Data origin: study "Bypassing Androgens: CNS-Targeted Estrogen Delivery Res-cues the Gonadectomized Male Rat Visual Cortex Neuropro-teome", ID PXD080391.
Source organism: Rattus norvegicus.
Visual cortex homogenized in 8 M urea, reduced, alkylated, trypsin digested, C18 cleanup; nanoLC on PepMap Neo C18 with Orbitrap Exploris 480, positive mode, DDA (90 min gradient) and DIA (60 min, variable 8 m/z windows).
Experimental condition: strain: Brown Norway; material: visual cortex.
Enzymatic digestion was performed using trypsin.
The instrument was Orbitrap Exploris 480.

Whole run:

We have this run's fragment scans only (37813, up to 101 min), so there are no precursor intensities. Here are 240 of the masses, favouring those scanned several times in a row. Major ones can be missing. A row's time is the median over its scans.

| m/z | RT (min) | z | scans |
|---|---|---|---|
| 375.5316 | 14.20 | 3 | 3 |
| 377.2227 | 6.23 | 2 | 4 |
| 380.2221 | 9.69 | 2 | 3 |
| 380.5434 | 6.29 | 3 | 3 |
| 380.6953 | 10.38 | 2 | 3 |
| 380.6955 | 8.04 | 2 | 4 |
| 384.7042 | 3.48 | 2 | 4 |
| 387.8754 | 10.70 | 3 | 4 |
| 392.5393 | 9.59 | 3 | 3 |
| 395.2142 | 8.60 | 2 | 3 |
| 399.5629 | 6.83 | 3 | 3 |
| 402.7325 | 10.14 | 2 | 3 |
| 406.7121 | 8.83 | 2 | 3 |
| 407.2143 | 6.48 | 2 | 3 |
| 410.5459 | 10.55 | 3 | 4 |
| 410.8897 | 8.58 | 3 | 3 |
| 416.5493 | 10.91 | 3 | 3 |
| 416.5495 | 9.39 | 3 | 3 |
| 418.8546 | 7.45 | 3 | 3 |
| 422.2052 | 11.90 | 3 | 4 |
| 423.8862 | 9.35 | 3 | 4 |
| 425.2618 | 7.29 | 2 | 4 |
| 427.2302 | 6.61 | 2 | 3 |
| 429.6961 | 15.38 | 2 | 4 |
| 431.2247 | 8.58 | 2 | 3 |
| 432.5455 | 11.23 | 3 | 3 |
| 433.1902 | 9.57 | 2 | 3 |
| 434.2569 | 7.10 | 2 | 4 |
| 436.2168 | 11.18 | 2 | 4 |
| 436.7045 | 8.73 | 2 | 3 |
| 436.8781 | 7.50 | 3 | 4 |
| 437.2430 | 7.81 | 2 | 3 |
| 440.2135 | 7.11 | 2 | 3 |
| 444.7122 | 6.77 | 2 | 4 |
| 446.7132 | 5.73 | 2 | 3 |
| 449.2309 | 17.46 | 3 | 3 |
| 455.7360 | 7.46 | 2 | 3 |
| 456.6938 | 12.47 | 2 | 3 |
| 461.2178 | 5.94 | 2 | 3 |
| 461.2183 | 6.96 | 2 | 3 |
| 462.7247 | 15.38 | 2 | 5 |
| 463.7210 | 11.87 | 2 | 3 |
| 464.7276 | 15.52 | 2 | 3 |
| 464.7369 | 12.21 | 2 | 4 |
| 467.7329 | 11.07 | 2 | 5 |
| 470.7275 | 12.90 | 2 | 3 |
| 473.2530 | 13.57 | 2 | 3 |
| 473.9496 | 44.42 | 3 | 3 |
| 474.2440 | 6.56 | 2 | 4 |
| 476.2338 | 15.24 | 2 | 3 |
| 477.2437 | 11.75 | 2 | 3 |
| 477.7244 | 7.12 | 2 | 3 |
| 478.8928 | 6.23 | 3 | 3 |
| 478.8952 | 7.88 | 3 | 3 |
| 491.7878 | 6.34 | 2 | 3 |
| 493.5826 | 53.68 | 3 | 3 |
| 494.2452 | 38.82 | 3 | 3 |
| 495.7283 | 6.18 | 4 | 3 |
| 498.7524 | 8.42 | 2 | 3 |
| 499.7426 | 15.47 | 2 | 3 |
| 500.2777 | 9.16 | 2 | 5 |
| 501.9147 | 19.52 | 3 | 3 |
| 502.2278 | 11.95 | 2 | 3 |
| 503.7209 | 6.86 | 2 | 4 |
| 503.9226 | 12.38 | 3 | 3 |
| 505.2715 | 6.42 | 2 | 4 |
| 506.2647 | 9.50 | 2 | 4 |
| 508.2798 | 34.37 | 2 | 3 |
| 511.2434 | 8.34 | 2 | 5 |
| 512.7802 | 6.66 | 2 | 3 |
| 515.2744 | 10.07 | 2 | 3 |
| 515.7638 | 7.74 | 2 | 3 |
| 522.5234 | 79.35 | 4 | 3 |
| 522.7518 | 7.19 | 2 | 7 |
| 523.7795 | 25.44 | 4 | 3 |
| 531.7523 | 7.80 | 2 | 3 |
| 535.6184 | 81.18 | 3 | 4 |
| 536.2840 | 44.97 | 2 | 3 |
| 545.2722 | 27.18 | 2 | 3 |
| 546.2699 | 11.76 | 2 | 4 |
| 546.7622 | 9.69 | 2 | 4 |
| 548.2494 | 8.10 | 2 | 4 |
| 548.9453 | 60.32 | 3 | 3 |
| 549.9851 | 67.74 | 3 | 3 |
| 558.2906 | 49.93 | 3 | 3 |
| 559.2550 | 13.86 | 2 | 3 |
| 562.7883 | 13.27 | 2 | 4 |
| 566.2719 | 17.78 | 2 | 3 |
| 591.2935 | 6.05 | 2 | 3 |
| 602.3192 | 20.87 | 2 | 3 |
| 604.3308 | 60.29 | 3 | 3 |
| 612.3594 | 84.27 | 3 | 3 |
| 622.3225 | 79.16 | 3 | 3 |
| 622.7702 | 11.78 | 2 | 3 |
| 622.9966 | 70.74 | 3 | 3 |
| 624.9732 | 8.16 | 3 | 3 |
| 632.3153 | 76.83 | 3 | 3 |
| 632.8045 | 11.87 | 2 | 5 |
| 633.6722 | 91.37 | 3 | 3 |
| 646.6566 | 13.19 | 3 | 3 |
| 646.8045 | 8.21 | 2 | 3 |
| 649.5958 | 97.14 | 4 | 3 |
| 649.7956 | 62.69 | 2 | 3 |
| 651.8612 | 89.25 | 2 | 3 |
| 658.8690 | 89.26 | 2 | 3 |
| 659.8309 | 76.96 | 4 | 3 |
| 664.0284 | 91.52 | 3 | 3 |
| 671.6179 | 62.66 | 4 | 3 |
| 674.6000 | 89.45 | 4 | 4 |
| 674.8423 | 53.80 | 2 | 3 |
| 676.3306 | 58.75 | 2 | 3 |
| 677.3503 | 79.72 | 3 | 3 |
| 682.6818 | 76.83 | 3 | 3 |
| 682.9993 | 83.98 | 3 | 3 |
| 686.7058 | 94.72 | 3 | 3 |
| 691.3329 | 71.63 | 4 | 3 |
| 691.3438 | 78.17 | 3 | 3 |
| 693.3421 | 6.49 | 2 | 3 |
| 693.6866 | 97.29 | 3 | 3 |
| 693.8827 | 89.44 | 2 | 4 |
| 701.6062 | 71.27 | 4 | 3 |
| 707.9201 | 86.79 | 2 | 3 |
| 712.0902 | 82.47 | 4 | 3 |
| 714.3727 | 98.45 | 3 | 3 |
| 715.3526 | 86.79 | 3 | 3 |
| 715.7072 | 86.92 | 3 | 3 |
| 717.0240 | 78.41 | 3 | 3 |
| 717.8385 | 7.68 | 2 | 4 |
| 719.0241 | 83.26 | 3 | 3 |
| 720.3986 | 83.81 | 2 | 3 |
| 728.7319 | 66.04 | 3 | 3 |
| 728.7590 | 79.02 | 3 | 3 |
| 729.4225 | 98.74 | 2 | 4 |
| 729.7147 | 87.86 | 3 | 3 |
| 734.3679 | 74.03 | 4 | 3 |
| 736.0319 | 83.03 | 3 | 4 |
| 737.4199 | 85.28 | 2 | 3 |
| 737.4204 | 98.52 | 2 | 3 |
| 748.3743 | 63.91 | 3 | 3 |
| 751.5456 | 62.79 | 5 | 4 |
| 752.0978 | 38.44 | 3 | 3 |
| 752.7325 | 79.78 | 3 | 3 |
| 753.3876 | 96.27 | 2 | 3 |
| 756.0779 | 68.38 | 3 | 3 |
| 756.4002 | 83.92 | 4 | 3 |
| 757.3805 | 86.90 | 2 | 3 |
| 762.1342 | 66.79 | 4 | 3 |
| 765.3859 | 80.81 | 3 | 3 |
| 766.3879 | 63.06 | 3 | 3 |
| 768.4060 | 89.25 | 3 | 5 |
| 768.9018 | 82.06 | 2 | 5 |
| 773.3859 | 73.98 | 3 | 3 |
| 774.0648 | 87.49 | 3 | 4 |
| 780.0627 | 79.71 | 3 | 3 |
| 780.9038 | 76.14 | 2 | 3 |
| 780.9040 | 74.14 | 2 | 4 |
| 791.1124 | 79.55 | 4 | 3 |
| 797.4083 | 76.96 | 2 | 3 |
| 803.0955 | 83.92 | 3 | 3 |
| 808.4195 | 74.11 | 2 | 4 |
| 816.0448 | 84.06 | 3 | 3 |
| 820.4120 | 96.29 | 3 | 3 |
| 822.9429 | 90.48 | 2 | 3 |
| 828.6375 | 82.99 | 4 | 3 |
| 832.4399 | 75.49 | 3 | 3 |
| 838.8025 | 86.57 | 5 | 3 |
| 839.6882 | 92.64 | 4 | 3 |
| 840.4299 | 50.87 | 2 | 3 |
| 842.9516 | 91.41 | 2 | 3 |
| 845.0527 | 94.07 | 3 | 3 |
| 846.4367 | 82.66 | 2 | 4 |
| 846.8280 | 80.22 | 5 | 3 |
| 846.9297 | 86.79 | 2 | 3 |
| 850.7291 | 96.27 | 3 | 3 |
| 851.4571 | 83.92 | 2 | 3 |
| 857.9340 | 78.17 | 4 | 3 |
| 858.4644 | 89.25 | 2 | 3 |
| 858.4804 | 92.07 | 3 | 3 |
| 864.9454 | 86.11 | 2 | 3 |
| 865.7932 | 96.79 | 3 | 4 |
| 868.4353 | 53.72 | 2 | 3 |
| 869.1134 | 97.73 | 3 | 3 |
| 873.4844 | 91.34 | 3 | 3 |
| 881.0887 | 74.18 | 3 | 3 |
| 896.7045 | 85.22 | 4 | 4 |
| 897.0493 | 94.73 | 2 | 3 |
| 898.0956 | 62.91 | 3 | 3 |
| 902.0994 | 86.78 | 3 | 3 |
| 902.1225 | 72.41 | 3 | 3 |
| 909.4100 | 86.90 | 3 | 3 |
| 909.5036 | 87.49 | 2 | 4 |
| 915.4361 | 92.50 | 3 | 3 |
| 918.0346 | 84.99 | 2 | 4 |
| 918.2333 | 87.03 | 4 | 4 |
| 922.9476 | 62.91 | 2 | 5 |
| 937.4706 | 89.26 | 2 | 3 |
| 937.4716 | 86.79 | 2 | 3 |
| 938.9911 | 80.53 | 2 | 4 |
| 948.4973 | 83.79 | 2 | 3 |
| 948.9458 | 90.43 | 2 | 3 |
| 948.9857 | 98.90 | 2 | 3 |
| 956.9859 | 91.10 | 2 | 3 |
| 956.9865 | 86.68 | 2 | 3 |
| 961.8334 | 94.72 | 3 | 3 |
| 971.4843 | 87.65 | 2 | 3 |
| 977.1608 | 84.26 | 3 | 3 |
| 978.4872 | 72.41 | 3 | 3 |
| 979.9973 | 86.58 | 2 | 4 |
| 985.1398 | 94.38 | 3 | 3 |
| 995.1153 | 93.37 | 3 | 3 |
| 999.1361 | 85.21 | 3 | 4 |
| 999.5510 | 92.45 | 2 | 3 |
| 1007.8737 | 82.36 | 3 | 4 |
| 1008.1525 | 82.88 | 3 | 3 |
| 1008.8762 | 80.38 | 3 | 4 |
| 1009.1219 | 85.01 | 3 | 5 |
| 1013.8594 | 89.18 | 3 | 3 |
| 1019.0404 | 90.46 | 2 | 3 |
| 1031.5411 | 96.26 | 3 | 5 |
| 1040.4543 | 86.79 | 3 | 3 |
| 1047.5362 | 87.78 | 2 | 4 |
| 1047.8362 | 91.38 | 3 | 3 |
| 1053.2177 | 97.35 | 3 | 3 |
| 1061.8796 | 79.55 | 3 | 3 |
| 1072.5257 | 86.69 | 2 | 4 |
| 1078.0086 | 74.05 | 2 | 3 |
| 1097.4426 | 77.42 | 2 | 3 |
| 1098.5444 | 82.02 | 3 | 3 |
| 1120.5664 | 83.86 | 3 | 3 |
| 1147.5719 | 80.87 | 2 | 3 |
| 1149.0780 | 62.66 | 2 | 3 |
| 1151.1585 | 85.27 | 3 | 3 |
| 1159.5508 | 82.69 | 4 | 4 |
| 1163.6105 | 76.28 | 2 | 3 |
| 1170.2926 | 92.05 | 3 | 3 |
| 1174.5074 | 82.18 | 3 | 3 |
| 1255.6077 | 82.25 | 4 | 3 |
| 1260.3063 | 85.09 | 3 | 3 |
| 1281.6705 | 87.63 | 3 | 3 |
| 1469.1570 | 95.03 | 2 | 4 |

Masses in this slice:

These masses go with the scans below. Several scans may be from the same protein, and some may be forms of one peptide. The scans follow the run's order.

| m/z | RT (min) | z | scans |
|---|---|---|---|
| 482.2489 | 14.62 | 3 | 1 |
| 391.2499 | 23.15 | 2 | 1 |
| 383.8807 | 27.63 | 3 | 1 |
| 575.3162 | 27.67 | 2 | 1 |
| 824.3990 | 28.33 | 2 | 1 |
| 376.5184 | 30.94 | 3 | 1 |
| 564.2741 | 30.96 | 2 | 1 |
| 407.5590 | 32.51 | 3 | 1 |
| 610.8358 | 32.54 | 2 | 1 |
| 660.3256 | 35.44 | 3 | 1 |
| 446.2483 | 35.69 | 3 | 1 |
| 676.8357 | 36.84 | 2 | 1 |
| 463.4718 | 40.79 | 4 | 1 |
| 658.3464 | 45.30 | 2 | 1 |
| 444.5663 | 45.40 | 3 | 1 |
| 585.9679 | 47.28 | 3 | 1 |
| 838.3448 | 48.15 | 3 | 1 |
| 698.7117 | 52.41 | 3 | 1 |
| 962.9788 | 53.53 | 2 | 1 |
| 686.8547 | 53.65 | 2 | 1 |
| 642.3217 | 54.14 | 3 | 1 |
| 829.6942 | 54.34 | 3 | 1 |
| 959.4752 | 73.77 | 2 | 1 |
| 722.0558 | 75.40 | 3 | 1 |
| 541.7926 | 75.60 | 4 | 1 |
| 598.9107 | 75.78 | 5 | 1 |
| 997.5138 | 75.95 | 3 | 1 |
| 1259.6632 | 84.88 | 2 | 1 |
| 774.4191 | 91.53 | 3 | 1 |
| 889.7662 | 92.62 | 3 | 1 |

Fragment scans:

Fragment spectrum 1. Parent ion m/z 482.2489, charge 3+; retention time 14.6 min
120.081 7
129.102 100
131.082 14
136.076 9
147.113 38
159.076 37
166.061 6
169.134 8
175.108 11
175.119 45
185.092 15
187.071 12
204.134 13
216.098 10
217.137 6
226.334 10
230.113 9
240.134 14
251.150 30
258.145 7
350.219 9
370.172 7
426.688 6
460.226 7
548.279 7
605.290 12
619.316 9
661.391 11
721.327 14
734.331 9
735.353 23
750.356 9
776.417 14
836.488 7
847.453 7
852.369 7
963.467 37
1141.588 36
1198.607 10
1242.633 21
Peptide candidates:
* TTTPSRYPQHTR, probability 90%
From: Myocyte-specific enhancer factor 2C (Mef2c, A0A096MJY4)
Peaks accounted for: 175.119 (y1), 1141.588 (y9), 1242.633 (y10), 185.092 (b2-H2O), 175.108 (a2), 136.076 (imm Y)

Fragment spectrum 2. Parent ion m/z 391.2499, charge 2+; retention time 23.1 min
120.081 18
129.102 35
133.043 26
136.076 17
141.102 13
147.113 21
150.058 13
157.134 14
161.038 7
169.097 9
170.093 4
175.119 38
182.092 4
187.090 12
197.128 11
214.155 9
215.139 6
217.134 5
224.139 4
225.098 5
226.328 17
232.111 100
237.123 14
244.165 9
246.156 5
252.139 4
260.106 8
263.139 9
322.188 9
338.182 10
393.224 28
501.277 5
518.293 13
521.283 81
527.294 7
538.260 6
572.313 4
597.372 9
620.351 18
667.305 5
Peptide candidates:
* ALSHILK, probability 85%
From: ubiquitinyl hydrolase 1 (Otud6b, A0A1W2Q6D9)
Peaks accounted for: 129.102 (y1-H2O), 147.113 (y1), 157.134 (a2), 244.165 (a3), 597.372 (y5)

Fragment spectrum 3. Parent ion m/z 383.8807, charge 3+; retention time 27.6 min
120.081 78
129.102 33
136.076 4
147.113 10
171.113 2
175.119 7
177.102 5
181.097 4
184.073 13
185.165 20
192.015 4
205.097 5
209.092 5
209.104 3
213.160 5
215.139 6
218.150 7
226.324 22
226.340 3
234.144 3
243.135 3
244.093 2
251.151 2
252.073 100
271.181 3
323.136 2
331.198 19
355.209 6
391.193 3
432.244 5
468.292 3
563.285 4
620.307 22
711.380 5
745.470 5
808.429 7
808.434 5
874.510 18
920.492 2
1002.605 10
Peptide candidates:
* VIEPNEIHAK, probability 90%
From: Methanethiol oxidase (Selenbp1, Q8VIF7)
Peaks accounted for: 129.102 (y1-H2O), 185.165 (a2), 147.113 (y1), 808.429 (y7), 218.150 (y2), 355.209 (y3), 711.380 (y6), 213.160 (b2), 468.292 (y4)
Likely also present: FGMTPSK, charge 2, m/z 384.19; its peaks: 205.097 (b2), 234.144 (y2), 331.198 (y3), 432.244 (y4), 563.285 (y5), 620.307 (y6)

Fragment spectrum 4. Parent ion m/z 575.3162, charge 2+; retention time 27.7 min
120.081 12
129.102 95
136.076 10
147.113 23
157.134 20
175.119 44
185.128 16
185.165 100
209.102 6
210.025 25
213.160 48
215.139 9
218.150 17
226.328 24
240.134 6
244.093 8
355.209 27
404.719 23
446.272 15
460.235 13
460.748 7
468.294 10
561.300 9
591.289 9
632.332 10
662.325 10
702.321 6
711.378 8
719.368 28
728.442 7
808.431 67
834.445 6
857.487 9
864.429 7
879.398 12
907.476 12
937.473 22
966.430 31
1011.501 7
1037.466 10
Same neutral mass as scan 3, in a different charge state and at about the same time. Shared peaks include that scan's b2, y1, y2, y3, y4, y6 and y7.
Peptide candidates:
* VIEPNEIHAK, probability 99%
From: Methanethiol oxidase (Selenbp1, Q8VIF7)
Peaks accounted for: 185.165 (a2), 129.102 (y1-H2O), 808.431 (y7), 213.160 (b2), 355.209 (y3), 404.719 (y7^2), 147.113 (y1), 937.473 (y8), 218.150 (y2), 460.235 (y8-H2O^2), 662.325 (int(PNEIHA)), 468.294 (y4), 591.289 (int(PNEIH)), 244.093 (int(NE)), 711.378 (y6), 209.102 (int(HA))
Likely also present: LASC[+57.0215]SADGTIR, charge 2, m/z 575.78; its peaks: 175.119 (y1), 185.128 (b2), 446.272 (y4), 561.300 (y5), 632.332 (y6), 719.368 (y7), 879.398 (y8), 966.430 (y9), 1037.466 (y10)

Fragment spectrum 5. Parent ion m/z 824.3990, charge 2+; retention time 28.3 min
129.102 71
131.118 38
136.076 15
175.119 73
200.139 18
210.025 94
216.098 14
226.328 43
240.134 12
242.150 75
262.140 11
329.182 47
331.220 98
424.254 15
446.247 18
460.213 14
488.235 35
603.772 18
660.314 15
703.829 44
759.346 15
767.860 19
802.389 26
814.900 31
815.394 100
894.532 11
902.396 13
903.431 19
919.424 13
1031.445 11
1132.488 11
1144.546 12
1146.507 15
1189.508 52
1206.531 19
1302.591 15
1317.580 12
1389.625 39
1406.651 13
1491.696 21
Peptide candidates: unassigned

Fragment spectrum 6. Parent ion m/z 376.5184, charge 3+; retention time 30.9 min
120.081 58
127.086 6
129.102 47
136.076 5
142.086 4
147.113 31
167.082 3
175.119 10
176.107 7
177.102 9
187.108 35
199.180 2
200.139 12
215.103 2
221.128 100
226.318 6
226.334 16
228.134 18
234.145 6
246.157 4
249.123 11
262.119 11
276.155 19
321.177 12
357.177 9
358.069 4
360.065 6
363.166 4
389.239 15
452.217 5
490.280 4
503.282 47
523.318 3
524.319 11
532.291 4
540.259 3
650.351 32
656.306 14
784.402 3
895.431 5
Peptide candidates:
* DVEKGFMSSK, probability 99%
From: Dynamin-1 (Dnm1, P21575) (or a close relative)
Peaks accounted for: 120.081 (imm F), 129.102 (y1-H2O), 187.108 (a2), 147.113 (y1), 656.306 (y6), 321.177 (y3), 234.145 (y2), 452.217 (y4), 895.431 (y8-H2O), 784.402 (y7), 215.103 (b2)

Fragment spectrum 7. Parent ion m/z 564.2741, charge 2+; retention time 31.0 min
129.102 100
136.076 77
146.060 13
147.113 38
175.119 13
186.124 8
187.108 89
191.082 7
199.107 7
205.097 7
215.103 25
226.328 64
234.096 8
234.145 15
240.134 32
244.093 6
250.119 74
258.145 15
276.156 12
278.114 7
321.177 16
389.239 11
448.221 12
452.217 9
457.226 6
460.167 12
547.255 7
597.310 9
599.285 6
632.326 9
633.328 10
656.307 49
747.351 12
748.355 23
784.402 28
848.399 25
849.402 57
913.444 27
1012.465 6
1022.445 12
The same neutral mass as scan 6, in a different charge state and at about the same time. Recurring here: scan 6's b2, y1, y2, y3, y4, y6 and y7.
Peptide candidates:
* DVEKGFMSSK, probability 99%
From: Dynamin-1 (Dnm1, P21575) (or a close relative)
Peaks accounted for: 129.102 (y1-H2O), 187.108 (a2), 656.307 (y6), 147.113 (y1), 784.402 (y7), 913.444 (y8), 215.103 (b2), 321.177 (y3), 234.145 (y2), 448.221 (y8-H2O^2), 452.217 (y4), 599.285 (y5), 457.226 (y8^2)

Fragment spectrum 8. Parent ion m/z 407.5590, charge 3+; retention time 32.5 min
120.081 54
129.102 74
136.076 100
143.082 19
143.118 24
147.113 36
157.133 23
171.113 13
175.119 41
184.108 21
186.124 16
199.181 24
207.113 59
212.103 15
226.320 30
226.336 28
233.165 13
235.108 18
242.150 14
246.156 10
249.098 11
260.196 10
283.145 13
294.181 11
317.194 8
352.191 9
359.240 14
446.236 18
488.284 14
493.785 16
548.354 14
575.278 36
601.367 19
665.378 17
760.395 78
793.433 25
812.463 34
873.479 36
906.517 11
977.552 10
Peptide candidates:
* AYLLGKEEAAR, probability 99%
From: Sequestosome-1 (Sqstm1, O08623)
Peaks accounted for: 136.076 (imm Y), 760.395 (y7), 207.113 (a2), 175.119 (y1), 575.278 (y5), 873.479 (y8), 143.118 (int(LG-CO)), 143.082 (int(AA)), 446.236 (y4), 235.108 (b2), 186.124 (int(GK)), 493.785 (y9^2), 171.113 (int(LG)), 246.156 (y2), 352.191 (y6^2), 317.194 (y3)

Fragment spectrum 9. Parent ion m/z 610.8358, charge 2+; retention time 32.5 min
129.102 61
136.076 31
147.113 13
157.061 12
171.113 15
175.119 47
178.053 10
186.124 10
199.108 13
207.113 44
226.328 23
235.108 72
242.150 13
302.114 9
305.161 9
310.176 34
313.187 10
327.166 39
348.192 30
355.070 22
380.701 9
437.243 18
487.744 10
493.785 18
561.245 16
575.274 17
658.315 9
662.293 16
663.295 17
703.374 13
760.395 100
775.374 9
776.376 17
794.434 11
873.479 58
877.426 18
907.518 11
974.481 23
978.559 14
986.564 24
Same neutral mass as scan 8, at another charge and at about the same time. The peaks in common include scan 8's b2, y1, y5, y7, y8 and y9^2.
Peptide candidates:
* AYLLGKEEAAR, probability 99%
From: Sequestosome-1 (Sqstm1, O08623)
Peaks accounted for: 760.395 (y7), 235.108 (b2), 873.479 (y8), 175.119 (y1), 207.113 (a2), 136.076 (imm Y), 348.192 (b3), 986.564 (y9), 437.243 (y8^2), 493.785 (y9^2), 575.274 (y5), 171.113 (int(LG)), 703.374 (y6), 186.124 (int(GK)), 380.701 (y7^2)

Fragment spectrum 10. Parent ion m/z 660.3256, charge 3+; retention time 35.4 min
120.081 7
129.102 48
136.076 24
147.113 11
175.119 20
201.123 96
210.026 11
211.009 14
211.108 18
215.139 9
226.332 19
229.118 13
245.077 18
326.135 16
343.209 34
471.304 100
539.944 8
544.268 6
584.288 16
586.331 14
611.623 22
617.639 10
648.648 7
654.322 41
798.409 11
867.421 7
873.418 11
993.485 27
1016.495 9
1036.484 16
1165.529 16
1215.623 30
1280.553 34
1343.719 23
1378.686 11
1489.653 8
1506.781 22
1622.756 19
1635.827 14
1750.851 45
Peptide candidates:
* EVDEYKNFRPDDPARK, probability 99%
From: Dynamin-1 (Dnm1, P21575)
Peaks accounted for: 471.304 (y4), 201.123 (a2), 129.102 (y1-H2O), 1750.851 (y14), 654.322 (parent-H2O^3), 1215.623 (y10), 136.076 (imm Y), 1343.719 (y11), 1506.781 (y12), 245.077 (int(DE)), 211.108 (b2-H2O), 584.288 (y14^3), 326.135 (b3-H2O), 586.331 (y5), 1635.827 (y13), 229.118 (b2), 798.409 (y7), 147.113 (y1), 120.081 (imm F), 867.421 (y14-NH3^2)

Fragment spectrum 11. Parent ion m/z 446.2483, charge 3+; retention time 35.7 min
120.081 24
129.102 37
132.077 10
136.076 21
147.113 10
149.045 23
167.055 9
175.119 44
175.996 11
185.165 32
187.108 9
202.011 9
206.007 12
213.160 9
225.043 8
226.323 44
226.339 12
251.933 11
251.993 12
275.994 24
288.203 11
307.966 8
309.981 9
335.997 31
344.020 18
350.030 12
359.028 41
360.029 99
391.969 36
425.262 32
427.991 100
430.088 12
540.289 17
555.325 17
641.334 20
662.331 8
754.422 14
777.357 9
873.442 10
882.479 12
Peptide candidates:
* VLNQQLTN[+0.9840]HIR, probability 99%
From: Dynamin-1 (Dnm1, P21575) (or a close relative)
Peaks accounted for: 175.119 (y1), 425.262 (y3), 185.165 (a2), 641.334 (y5), 540.289 (y4), 754.422 (y6), 882.479 (y7), 288.203 (y2), 213.160 (b2)

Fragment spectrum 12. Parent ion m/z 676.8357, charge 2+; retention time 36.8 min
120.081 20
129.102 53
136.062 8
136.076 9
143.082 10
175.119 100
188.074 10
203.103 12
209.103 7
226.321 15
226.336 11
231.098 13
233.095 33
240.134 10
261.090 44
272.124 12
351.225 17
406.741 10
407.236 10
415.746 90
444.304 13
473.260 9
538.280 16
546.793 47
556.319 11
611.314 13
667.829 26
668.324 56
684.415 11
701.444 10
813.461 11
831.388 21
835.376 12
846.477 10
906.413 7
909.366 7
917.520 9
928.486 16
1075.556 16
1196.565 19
Peptide candidates:
* MEFDEKELRR, probability 99%
From: Dynamin-1 (Dnm1, P21575)
Peaks accounted for: 175.119 (y1), 415.746 (y6^2), 668.324 (parent-NH3^2), 546.793 (y8^2), 261.090 (b2), 233.095 (a2), 667.829 (parent-H2O^2), 120.081 (imm F), 351.225 (y5^2), 928.486 (y7-NH3), 538.280 (y8-NH3^2), 1075.556 (y8-NH3), 444.304 (y3), 611.314 (y9^2), 813.461 (y6-NH3), 684.415 (y5-NH3), 556.319 (y4-NH3), 406.741 (y6-H2O^2), 407.236 (y6-NH3^2), 701.444 (y5), 473.260 (y7^2), 909.366 (b7)

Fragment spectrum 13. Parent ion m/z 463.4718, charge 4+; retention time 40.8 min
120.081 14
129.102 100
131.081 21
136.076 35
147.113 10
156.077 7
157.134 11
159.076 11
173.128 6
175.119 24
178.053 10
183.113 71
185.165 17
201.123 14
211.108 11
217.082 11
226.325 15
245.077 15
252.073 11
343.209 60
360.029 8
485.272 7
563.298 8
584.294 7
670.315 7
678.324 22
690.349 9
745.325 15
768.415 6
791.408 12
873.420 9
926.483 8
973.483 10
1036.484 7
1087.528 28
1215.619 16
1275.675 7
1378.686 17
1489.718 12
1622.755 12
Compared with scan 10, the neutral mass is about 128.10 Da lighter. Moved by the same mass: that scan's y4 to 343.209 (y3 here), y7 to 670.315 (y6 here), y10 to 1087.528 (y9 here), y11 to 1215.619 (y10 here), y12 to 1378.686 (y11 here).
Peptide candidates:
* EVDEYKNFRPDDPAR, probability 99%
From: Dynamin-1 (Dnm1, P21575)
Peaks accounted for: 343.209 (y3), 136.076 (imm Y), 1087.528 (y9), 175.119 (y1), 1378.686 (y11), 1215.619 (y10), 120.081 (imm F), 201.123 (a2), 1489.718 (y12-H2O), 1622.755 (y13), 211.108 (b2-H2O), 973.483 (y8), 670.315 (y6)

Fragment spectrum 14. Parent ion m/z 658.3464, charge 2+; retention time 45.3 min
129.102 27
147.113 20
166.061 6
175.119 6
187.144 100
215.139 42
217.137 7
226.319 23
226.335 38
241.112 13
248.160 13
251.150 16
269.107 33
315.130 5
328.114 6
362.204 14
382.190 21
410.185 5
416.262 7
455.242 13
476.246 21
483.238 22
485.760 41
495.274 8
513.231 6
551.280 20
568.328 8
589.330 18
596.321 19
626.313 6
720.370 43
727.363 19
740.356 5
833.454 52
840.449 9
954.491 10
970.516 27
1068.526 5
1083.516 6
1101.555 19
Peptide candidates:
* TIMHLMINNTK, probability 99%
From: Dynamin-1 (Dnm1, P21575) (or a close relative)
Peaks accounted for: 187.144 (a2), 833.454 (y7), 720.370 (y6), 215.139 (b2), 485.760 (y8^2), 269.107 (int(MH)), 970.516 (y8), 129.102 (y1-H2O), 483.238 (b4), 382.190 (int(IMH)), 476.246 (y4), 551.280 (y9^2), 147.113 (y1), 1101.555 (y9), 727.363 (b6), 596.321 (b5), 589.330 (y5), 251.150 (int(HL)), 362.204 (y3), 248.160 (y2), 241.112 (int(MH-CO)), 455.242 (a4), 954.491 (b8), 840.449 (b7), 495.274 (int(IMHL)), 568.328 (a5), 513.231 (int(MHLM)), 1068.526 (b9)

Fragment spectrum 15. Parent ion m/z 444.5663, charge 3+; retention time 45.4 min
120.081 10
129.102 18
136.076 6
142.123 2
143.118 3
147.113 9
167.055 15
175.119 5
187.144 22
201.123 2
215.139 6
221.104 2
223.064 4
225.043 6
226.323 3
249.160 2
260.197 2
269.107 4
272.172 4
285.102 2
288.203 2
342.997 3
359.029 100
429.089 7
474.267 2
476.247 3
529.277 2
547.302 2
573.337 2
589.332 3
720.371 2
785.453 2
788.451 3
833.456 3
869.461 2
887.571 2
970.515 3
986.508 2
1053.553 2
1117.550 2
Against scan 14, the neutral mass is about 16.00 Da heavier. Recurring here: that scan's b2, y1, y4, y5, y6, y7 and y8. Moved by the same mass: scan 14's y9 to 1117.550.
Peptide candidates:
* TIM[+15.9949]HLMINNTK, probability 98%
From: Dynamin-1 (Dnm1, P21575) (or a close relative)
Peaks accounted for: 187.144 (a2), 129.102 (y1-H2O), 147.113 (y1), 215.139 (b2), 476.247 (y4), 589.332 (y5), 833.456 (y7), 970.515 (y8), 1117.550 (y9), 720.371 (y6), 1053.553 (y9-CH4SO)

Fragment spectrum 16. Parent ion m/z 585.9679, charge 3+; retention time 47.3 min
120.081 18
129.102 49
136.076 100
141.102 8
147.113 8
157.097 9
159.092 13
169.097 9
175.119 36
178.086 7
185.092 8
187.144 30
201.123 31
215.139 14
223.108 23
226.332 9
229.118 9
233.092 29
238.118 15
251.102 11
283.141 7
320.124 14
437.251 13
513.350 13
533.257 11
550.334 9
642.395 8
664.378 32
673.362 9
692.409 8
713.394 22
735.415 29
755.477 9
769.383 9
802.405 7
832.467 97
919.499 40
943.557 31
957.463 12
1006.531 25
Peptide candidates:
* ELRPDGTLNQVEGEAK, probability 60%
From: Apolipoprotein D (Apod, P23593), if the peptide is right
Peaks accounted for: 129.102 (y1-H2O), 201.123 (y2-NH3), 215.139 (a2), 533.257 (y5), 769.383 (b7), 147.113 (y1)

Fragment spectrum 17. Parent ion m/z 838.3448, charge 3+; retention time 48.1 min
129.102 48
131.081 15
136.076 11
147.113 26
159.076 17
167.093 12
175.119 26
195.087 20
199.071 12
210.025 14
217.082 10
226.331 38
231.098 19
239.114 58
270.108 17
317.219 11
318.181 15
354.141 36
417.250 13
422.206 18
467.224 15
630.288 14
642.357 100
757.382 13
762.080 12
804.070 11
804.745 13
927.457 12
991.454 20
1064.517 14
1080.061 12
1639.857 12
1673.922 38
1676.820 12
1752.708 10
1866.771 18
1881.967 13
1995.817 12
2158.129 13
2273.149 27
Peptide candidates:
* ASETEENGSDSFMHSM[+15.9949]DPQLER, probability 90%
From: Dynamin-1 (Dnm1, P21575)
Peaks accounted for: 642.357 (y5), 175.119 (y1), 991.454 (y8), 1866.771 (y16), 270.108 (b3-H2O), 159.076 (b2), 131.081 (a2), 1064.517 (y9-CH4SO), 630.288 (y10^2), 417.250 (y3), 757.382 (y6), 927.457 (y8-CH4SO), 1995.817 (y17), 1752.708 (y15)
Likely also present: THDLYIQSHISENREEIEAVK, charge 3, m/z 837.75; its peaks: 147.113 (y1), 239.114 (b2), 317.219 (y3), 354.141 (b3), 467.224 (b4), 1881.967 (y16), 2273.149 (y19)

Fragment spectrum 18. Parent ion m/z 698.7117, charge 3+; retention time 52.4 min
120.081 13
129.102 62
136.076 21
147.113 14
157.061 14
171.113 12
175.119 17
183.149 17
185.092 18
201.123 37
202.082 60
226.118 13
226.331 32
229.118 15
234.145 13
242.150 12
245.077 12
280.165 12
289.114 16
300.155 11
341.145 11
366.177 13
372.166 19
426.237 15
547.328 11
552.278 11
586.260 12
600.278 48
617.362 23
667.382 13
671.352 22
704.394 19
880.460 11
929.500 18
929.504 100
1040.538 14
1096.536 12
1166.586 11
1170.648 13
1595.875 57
Peptide candidates:
* SNSPLPSIQLQPQSPSASKK, probability 90%
From: Protocadherin 1 (Pcdh1, A0A8I5XVV3)
Peaks accounted for: 929.504 (y9), 129.102 (y1-H2O), 202.082 (b2), 1595.875 (y15), 617.362 (y6), 704.394 (y7), 289.114 (b3), 426.237 (int(PSIQ)), 147.113 (y1), 1040.538 (y10-NH3), 1170.648 (y11), 667.382 (int(PSIQLQ))

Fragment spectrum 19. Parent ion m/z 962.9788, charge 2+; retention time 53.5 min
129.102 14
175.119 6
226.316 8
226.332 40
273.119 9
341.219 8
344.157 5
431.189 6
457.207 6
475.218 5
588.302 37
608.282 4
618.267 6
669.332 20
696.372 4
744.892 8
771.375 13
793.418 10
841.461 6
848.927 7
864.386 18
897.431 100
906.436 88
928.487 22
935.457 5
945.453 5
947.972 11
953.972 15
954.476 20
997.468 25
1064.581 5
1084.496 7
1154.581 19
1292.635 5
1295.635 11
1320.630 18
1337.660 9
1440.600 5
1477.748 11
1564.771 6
Peptide candidates:
* SGQASPSRPESPRPPFDL, probability 90%
From: Dynamin-1 (Dnm1, P21575)
Peaks accounted for: 897.431 (b17^2), 588.302 (y5), 997.468 (b10), 928.487 (y8), 954.476 (parent-NH3^2), 669.332 (b13^2), 1154.581 (y10), 1320.630 (b13-NH3), 953.972 (parent-H2O^2), 771.375 (b8), 1477.748 (y13-NH3), 273.119 (b3), 1337.660 (b13), 1084.496 (b11), 457.207 (int(PPFD)), 431.189 (b5), 841.461 (y7), 1564.771 (y14-NH3), 344.157 (b4)

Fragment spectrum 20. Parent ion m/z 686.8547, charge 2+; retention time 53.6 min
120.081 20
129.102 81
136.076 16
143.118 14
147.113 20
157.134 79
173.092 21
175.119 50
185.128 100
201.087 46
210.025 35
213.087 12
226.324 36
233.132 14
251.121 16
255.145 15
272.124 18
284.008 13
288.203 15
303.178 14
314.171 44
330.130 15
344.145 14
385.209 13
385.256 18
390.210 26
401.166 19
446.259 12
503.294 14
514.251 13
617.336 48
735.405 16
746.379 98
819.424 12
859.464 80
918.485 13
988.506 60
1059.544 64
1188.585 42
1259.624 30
Peptide candidates:
* IAEAEIENLSGAR, probability 99%
From: ubiquitinyl hydrolase 1 (Otud6b, A0A1W2Q6D9)
Peaks accounted for: 185.128 (b2), 746.379 (y7), 859.464 (y8), 157.134 (a2), 1059.544 (y10), 988.506 (y9), 175.119 (y1), 617.336 (y6), 201.087 (int(AE)), 314.171 (b3), 1188.585 (y11), 1259.624 (y12), 390.210 (y4), 173.092 (int(AE-CO)), 401.166 (int(AEAE)), 272.124 (int(AEA)), 330.130 (int(EAE)), 503.294 (y5), 303.178 (y3), 514.251 (b5), 385.209 (b4)

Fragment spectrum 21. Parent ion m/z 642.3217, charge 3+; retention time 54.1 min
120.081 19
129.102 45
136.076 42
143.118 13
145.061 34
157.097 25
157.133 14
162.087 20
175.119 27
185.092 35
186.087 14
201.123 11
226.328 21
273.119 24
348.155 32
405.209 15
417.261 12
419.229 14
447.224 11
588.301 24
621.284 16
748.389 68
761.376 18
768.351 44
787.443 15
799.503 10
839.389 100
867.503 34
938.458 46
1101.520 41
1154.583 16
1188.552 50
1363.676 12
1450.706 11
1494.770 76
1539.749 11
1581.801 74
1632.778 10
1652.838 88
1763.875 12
Same neutral mass as scan 19, at another charge. Recurring here: that scan's b3, y5 and y10.
Peptide candidates:
* SGQASPSRPESPRPPFDL, probability 90%
From: Dynamin-1 (Dnm1, P21575)
Peaks accounted for: 1652.838 (y15), 1494.770 (y13), 1581.801 (y14), 145.061 (b2), 273.119 (b3), 588.301 (y5), 120.081 (imm F), 1154.583 (y10), 1763.875 (y16-NH3)

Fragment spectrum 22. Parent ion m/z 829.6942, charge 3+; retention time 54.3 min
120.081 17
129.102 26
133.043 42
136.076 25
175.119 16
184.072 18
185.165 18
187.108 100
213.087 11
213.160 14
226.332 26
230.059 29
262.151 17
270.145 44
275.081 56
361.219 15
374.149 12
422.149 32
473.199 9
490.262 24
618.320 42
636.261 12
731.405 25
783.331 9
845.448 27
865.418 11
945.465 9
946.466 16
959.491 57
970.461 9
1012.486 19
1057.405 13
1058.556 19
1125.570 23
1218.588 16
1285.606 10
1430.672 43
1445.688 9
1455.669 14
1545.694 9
Peptide candidates:
* C[+57.0215]NFYDNKDPDC[+57.0215]VNNLQEVSR, probability 99%
From: Carboxypeptidase (Ctsa, A6JXC2)
Peaks accounted for: 959.491 (y8), 275.081 (b2), 1430.672 (y12), 618.320 (y5), 133.043 (a1), 422.149 (b3), 845.448 (y7), 136.076 (imm Y), 731.405 (y6), 490.262 (y4), 1058.556 (y9), 120.081 (imm F), 262.151 (y2), 1218.588 (y10), 175.119 (y1), 361.219 (y3), 1057.405 (b8), 374.149 (int(C[+57.0215]VN)), 213.087 (int(DP)), 1545.694 (y13), 473.199 (int(DNKD))
Likely also present: ATLQEGHQFLC[+57.0215]STPA, charge 2, m/z 830.39; its peaks: 187.108 (y2), 865.418 (b8), 1012.486 (b9), 1125.570 (b10), 1285.606 (b11)

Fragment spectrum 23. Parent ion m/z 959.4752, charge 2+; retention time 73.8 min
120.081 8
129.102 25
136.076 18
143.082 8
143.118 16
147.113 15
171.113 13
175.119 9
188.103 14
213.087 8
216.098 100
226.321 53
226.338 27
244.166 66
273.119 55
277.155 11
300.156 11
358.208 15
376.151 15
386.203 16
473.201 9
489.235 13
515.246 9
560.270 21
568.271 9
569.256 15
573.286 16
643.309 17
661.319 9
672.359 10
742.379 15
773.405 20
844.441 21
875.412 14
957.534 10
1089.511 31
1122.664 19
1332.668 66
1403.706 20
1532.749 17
Peptide candidates:
* NTGIEAPDYLATVDVDPK, probability 99%
From: Methanethiol oxidase (Selenbp1, Q8VIF7)
Peaks accounted for: 216.098 (b2), 1332.668 (y12), 244.166 (y2), 273.119 (b3), 129.102 (y1-H2O), 560.270 (int(PDYLA)), 844.441 (y8), 1403.706 (y13), 773.405 (y7), 136.076 (imm Y), 1532.749 (y14), 143.118 (int(GI-CO)), 386.203 (b4), 573.286 (y5), 358.208 (a4), 569.256 (b6-NH3), 376.151 (int(PDY)), 147.113 (y1), 188.103 (a2), 489.235 (int(PDYL)), 171.113 (int(GI)), 300.156 (int(GIE)), 277.155 (int(YL)), 957.534 (y9), 672.359 (y6), 568.271 (b6-H2O), 515.246 (b5), 661.319 (int(PDYLAT)), 213.087 (int(PD))

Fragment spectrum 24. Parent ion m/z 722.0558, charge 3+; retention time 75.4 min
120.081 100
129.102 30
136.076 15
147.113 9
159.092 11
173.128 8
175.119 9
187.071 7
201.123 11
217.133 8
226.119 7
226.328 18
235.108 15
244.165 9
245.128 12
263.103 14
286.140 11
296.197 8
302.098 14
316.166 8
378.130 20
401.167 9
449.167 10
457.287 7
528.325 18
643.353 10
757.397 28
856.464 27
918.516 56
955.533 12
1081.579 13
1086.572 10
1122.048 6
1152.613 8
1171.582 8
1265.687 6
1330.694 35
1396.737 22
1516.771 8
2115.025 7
Peptide candidates:
* NKLQSQLLSIEKEVDEYK, probability 60%
From: Dynamin-1 (Dnm1, P21575), if the peptide is right
Peaks accounted for: 129.102 (y1-H2O), 136.076 (imm Y), 147.113 (y1), 226.119 (b2-NH3)

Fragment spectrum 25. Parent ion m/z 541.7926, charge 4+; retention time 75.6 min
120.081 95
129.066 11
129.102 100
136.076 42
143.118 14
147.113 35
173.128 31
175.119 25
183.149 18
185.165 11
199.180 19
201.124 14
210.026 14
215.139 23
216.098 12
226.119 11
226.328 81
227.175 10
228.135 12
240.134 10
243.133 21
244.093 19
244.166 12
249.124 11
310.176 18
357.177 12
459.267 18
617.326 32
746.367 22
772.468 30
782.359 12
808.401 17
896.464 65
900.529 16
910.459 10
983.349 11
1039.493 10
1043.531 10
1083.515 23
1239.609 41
Peptide candidates:
* NKLQSQLLSIEKEVDEYK, probability 90%
From: Dynamin-1 (Dnm1, P21575)
Peaks accounted for: 129.102 (y1-H2O), 136.076 (imm Y), 1239.609 (y10), 147.113 (y1), 310.176 (y2), 782.359 (y6), 226.119 (b2-NH3), 1039.493 (y8), 910.459 (y7)

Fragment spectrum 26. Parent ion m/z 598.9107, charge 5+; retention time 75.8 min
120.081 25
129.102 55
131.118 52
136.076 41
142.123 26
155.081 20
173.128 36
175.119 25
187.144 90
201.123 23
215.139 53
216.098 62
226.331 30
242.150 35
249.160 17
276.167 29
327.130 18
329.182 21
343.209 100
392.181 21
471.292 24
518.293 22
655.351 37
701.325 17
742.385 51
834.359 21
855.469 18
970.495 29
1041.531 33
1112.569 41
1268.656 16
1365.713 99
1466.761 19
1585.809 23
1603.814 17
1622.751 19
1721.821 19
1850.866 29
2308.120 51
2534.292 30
Against scan 13, the neutral mass is about 1139.66 Da heavier. The peaks in common include scan 13's y1, y3 and y13.
Peptide candidates:
* LQSQLLSIEKEVDEYKNFRPDDPAR, probability 90%
From: Dynamin-1 (Dnm1, P21575)
Peaks accounted for: 343.209 (y3), 2308.120 (y19), 136.076 (imm Y), 242.150 (b2), 2534.292 (y21), 1850.866 (y15), 175.119 (y1), 120.081 (imm F), 329.182 (b3), 1466.761 (b13-NH3), 1622.751 (y13), 1721.821 (y14)
Likely also present: LTLYDIAHTPGVAADLSHIETR, charge 4, m/z 599.07; its peaks: 215.139 (b2), 276.167 (y2), 518.293 (y4), 655.351 (y5), 742.385 (y6), 855.469 (y7), 970.495 (y8), 1041.531 (y9), 1112.569 (y10), 1268.656 (y12), 1365.713 (y13), 1603.814 (y15)

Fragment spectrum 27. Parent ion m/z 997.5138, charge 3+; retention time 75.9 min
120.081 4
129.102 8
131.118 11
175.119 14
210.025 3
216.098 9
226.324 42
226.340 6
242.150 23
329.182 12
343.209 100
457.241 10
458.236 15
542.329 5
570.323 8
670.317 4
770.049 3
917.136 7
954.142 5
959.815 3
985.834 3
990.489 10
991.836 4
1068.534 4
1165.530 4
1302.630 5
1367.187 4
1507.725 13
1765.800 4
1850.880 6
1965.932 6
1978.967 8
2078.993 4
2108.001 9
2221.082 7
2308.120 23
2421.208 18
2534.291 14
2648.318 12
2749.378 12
Same neutral mass as scan 26, in a different charge state and at about the same time. Shared peaks include that scan's b2, b3, y1, y3, y15, y19 and y21.
Peptide candidates:
* LQSQLLSIEKEVDEYKNFRPDDPAR, probability 99%
From: Dynamin-1 (Dnm1, P21575)
Peaks accounted for: 343.209 (y3), 2308.120 (y19), 242.150 (b2), 2421.208 (y20), 458.236 (y4), 2534.291 (y21), 175.119 (y1), 1507.725 (y12), 2648.318 (b22), 329.182 (b3), 2749.378 (y23), 457.241 (b4), 2108.001 (y17), 216.098 (int(QS)), 1978.967 (y16), 570.323 (b5), 2221.082 (y18), 917.136 (y23^3), 1850.880 (y15), 542.329 (a5), 991.836 (parent-NH3^3), 120.081 (imm F), 670.317 (y6), 959.815 (y24^3)

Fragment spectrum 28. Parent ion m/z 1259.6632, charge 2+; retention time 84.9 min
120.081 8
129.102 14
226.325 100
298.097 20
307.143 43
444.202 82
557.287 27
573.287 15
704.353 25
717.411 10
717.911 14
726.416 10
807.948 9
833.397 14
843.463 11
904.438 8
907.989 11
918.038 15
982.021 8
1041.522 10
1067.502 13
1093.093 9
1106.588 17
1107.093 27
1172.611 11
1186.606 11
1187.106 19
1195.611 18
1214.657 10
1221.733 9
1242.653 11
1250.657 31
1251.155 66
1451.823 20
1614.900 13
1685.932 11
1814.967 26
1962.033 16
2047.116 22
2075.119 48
Peptide candidates:
* RPLVLQLVNSTTEYAEFLHC[+57.0215]K, probability 85%
From: Dynamin-1 (Dnm1, P21575)
Peaks accounted for: 444.202 (y3), 1251.155 (parent-NH3^2), 2075.119 (b18), 307.143 (y2), 1250.657 (parent-H2O^2), 557.287 (y4), 1107.093 (b19^2 iso1), 1814.967 (b16), 704.353 (y5), 2047.116 (a18), 298.097 (int(HC[+57.0215])), 1451.823 (b13), 1187.106 (b20^2 iso1), 1106.588 (b19^2), 1962.033 (b17), 833.397 (y6), 717.911 (b13-H2O^2 iso1), 129.102 (y1-H2O), 1067.502 (y8), 1614.900 (b14), 1186.606 (b20^2), 843.463 (b15^2), 1685.932 (b15), 1172.611 (y20-H2O^2), 907.989 (b16^2), 726.416 (b13^2), 717.411 (b13-H2O^2), 807.948 (b14^2), 1221.733 (b11), 120.081 (imm F), 904.438 (y7)

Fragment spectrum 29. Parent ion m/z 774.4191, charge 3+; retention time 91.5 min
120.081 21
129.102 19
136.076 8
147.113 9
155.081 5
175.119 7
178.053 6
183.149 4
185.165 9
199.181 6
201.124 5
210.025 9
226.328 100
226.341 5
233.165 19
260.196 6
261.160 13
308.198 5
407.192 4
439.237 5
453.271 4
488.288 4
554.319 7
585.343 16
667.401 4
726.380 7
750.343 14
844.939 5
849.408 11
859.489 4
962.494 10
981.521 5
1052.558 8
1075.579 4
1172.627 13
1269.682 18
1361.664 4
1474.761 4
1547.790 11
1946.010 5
Peptide candidates:
* TPIEILQADAPPIIVGEEYPR, probability 99%
From: ubiquitinyl hydrolase 1 (Otud6b, A0A1W2Q6D9)
Peaks accounted for: 1269.682 (y11), 750.343 (y6), 1172.627 (y10), 849.408 (y7), 962.494 (y8), 1052.558 (b10), 136.076 (imm Y), 554.319 (b5), 175.119 (y1), 981.521 (b9), 308.198 (int(PPI)), 667.401 (b6), 453.271 (int(PIEI)), 1075.579 (y9)

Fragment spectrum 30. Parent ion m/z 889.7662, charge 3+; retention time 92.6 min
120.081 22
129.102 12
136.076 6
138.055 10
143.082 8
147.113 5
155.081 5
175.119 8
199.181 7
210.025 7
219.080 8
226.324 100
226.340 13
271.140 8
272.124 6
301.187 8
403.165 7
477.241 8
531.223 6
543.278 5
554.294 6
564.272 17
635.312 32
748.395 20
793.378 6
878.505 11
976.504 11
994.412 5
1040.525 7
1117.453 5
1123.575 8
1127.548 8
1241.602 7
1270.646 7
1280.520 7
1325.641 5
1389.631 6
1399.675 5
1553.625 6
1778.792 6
Peptide candidates:
* AAQPSVTASPQTEEFFDLIASSQSR, probability 99%
From: G-protein-signaling modulator 1 (Gpsm1, Q9R080)
Peaks accounted for: 635.312 (y6), 120.081 (imm F), 748.395 (y7), 564.272 (y5), 976.504 (y9), 477.241 (y4), 1123.575 (y10), 175.119 (y1), 143.082 (b2), 271.140 (b3), 1270.646 (y11), 554.294 (b6), 543.278 (int(PSVTAS)), 1399.675 (y12)

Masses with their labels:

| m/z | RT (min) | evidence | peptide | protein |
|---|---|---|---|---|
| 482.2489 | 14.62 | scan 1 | TTTPSRYPQHTR | Mef2c |
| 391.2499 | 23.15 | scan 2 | ALSHILK | Otud6b |
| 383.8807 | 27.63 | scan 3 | VIEPNEIHAK | Selenbp1 |
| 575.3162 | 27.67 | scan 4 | VIEPNEIHAK | Selenbp1 |
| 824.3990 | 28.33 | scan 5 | unassigned | - |
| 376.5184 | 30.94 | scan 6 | DVEKGFMSSK | Dnm1 (or a close relative) |
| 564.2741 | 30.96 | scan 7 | DVEKGFMSSK | Dnm1 (or a close relative) |
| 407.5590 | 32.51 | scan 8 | AYLLGKEEAAR | Sqstm1 |
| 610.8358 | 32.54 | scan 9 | AYLLGKEEAAR | Sqstm1 |
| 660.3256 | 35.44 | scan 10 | EVDEYKNFRPDDPARK | Dnm1 |
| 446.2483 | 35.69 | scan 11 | VLNQQLTN[+0.9840]HIR | Dnm1 (or a close relative) |
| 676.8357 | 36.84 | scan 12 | MEFDEKELRR | Dnm1 |
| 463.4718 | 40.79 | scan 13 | EVDEYKNFRPDDPAR | Dnm1 |
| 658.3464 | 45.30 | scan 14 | TIMHLMINNTK | Dnm1 (or a close relative) |
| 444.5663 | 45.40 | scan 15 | TIM[+15.9949]HLMINNTK | Dnm1 (or a close relative) |
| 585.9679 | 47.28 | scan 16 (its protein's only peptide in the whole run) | ELRPDGTLNQVEGEAK (uncertain) | Apod, if the peptide is right (rests on one peptide) |
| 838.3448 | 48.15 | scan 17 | ASETEENGSDSFMHSM[+15.9949]DPQLER | Dnm1 |
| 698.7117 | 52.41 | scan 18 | SNSPLPSIQLQPQSPSASKK | Pcdh1 |
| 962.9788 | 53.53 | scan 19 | SGQASPSRPESPRPPFDL | Dnm1 |
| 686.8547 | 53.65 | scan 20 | IAEAEIENLSGAR | Otud6b |
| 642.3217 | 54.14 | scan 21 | SGQASPSRPESPRPPFDL | Dnm1 |
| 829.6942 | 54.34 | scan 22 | C[+57.0215]NFYDNKDPDC[+57.0215]VNNLQEVSR | Ctsa |
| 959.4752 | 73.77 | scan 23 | NTGIEAPDYLATVDVDPK | Selenbp1 |
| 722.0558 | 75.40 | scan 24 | NKLQSQLLSIEKEVDEYK (uncertain) | Dnm1, if the peptide is right |
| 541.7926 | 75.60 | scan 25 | NKLQSQLLSIEKEVDEYK | Dnm1 |
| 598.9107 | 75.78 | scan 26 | LQSQLLSIEKEVDEYKNFRPDDPAR | Dnm1 |
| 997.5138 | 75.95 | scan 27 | LQSQLLSIEKEVDEYKNFRPDDPAR | Dnm1 |
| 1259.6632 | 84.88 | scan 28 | RPLVLQLVNSTTEYAEFLHC[+57.0215]K | Dnm1 |
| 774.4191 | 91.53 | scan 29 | TPIEILQADAPPIIVGEEYPR | Otud6b |
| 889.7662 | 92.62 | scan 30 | AAQPSVTASPQTEEFFDLIASSQSR | Gpsm1 |

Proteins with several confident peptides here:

- Scans 2, 20 and 29: 3 peptides of ubiquitinyl hydrolase 1 (Otud6b, A0A1W2Q6D9). These scans cover residues 150-162 and 264-291 of its 333 residues.
- Scans 3, 4 and 23: 2 peptides of Methanethiol oxidase (Selenbp1, Q8VIF7). These scans cover residues 35-52 and 121-130 of its 472 residues.
- Scans 6, 7, 10, 11, 12, 13, 14, 15, 17, 19, 21, 25, 26, 27 and 28: 11 peptides of Dynamin-1 (Dnm1, P21575). These scans cover residues 67-87, 280-290, 298-325, 377-386, 574-583, 636-657, 684-694 and 847-864 of its 864 residues. 3 of the peptides could also come from a close relative. Scan 24 may belong here too.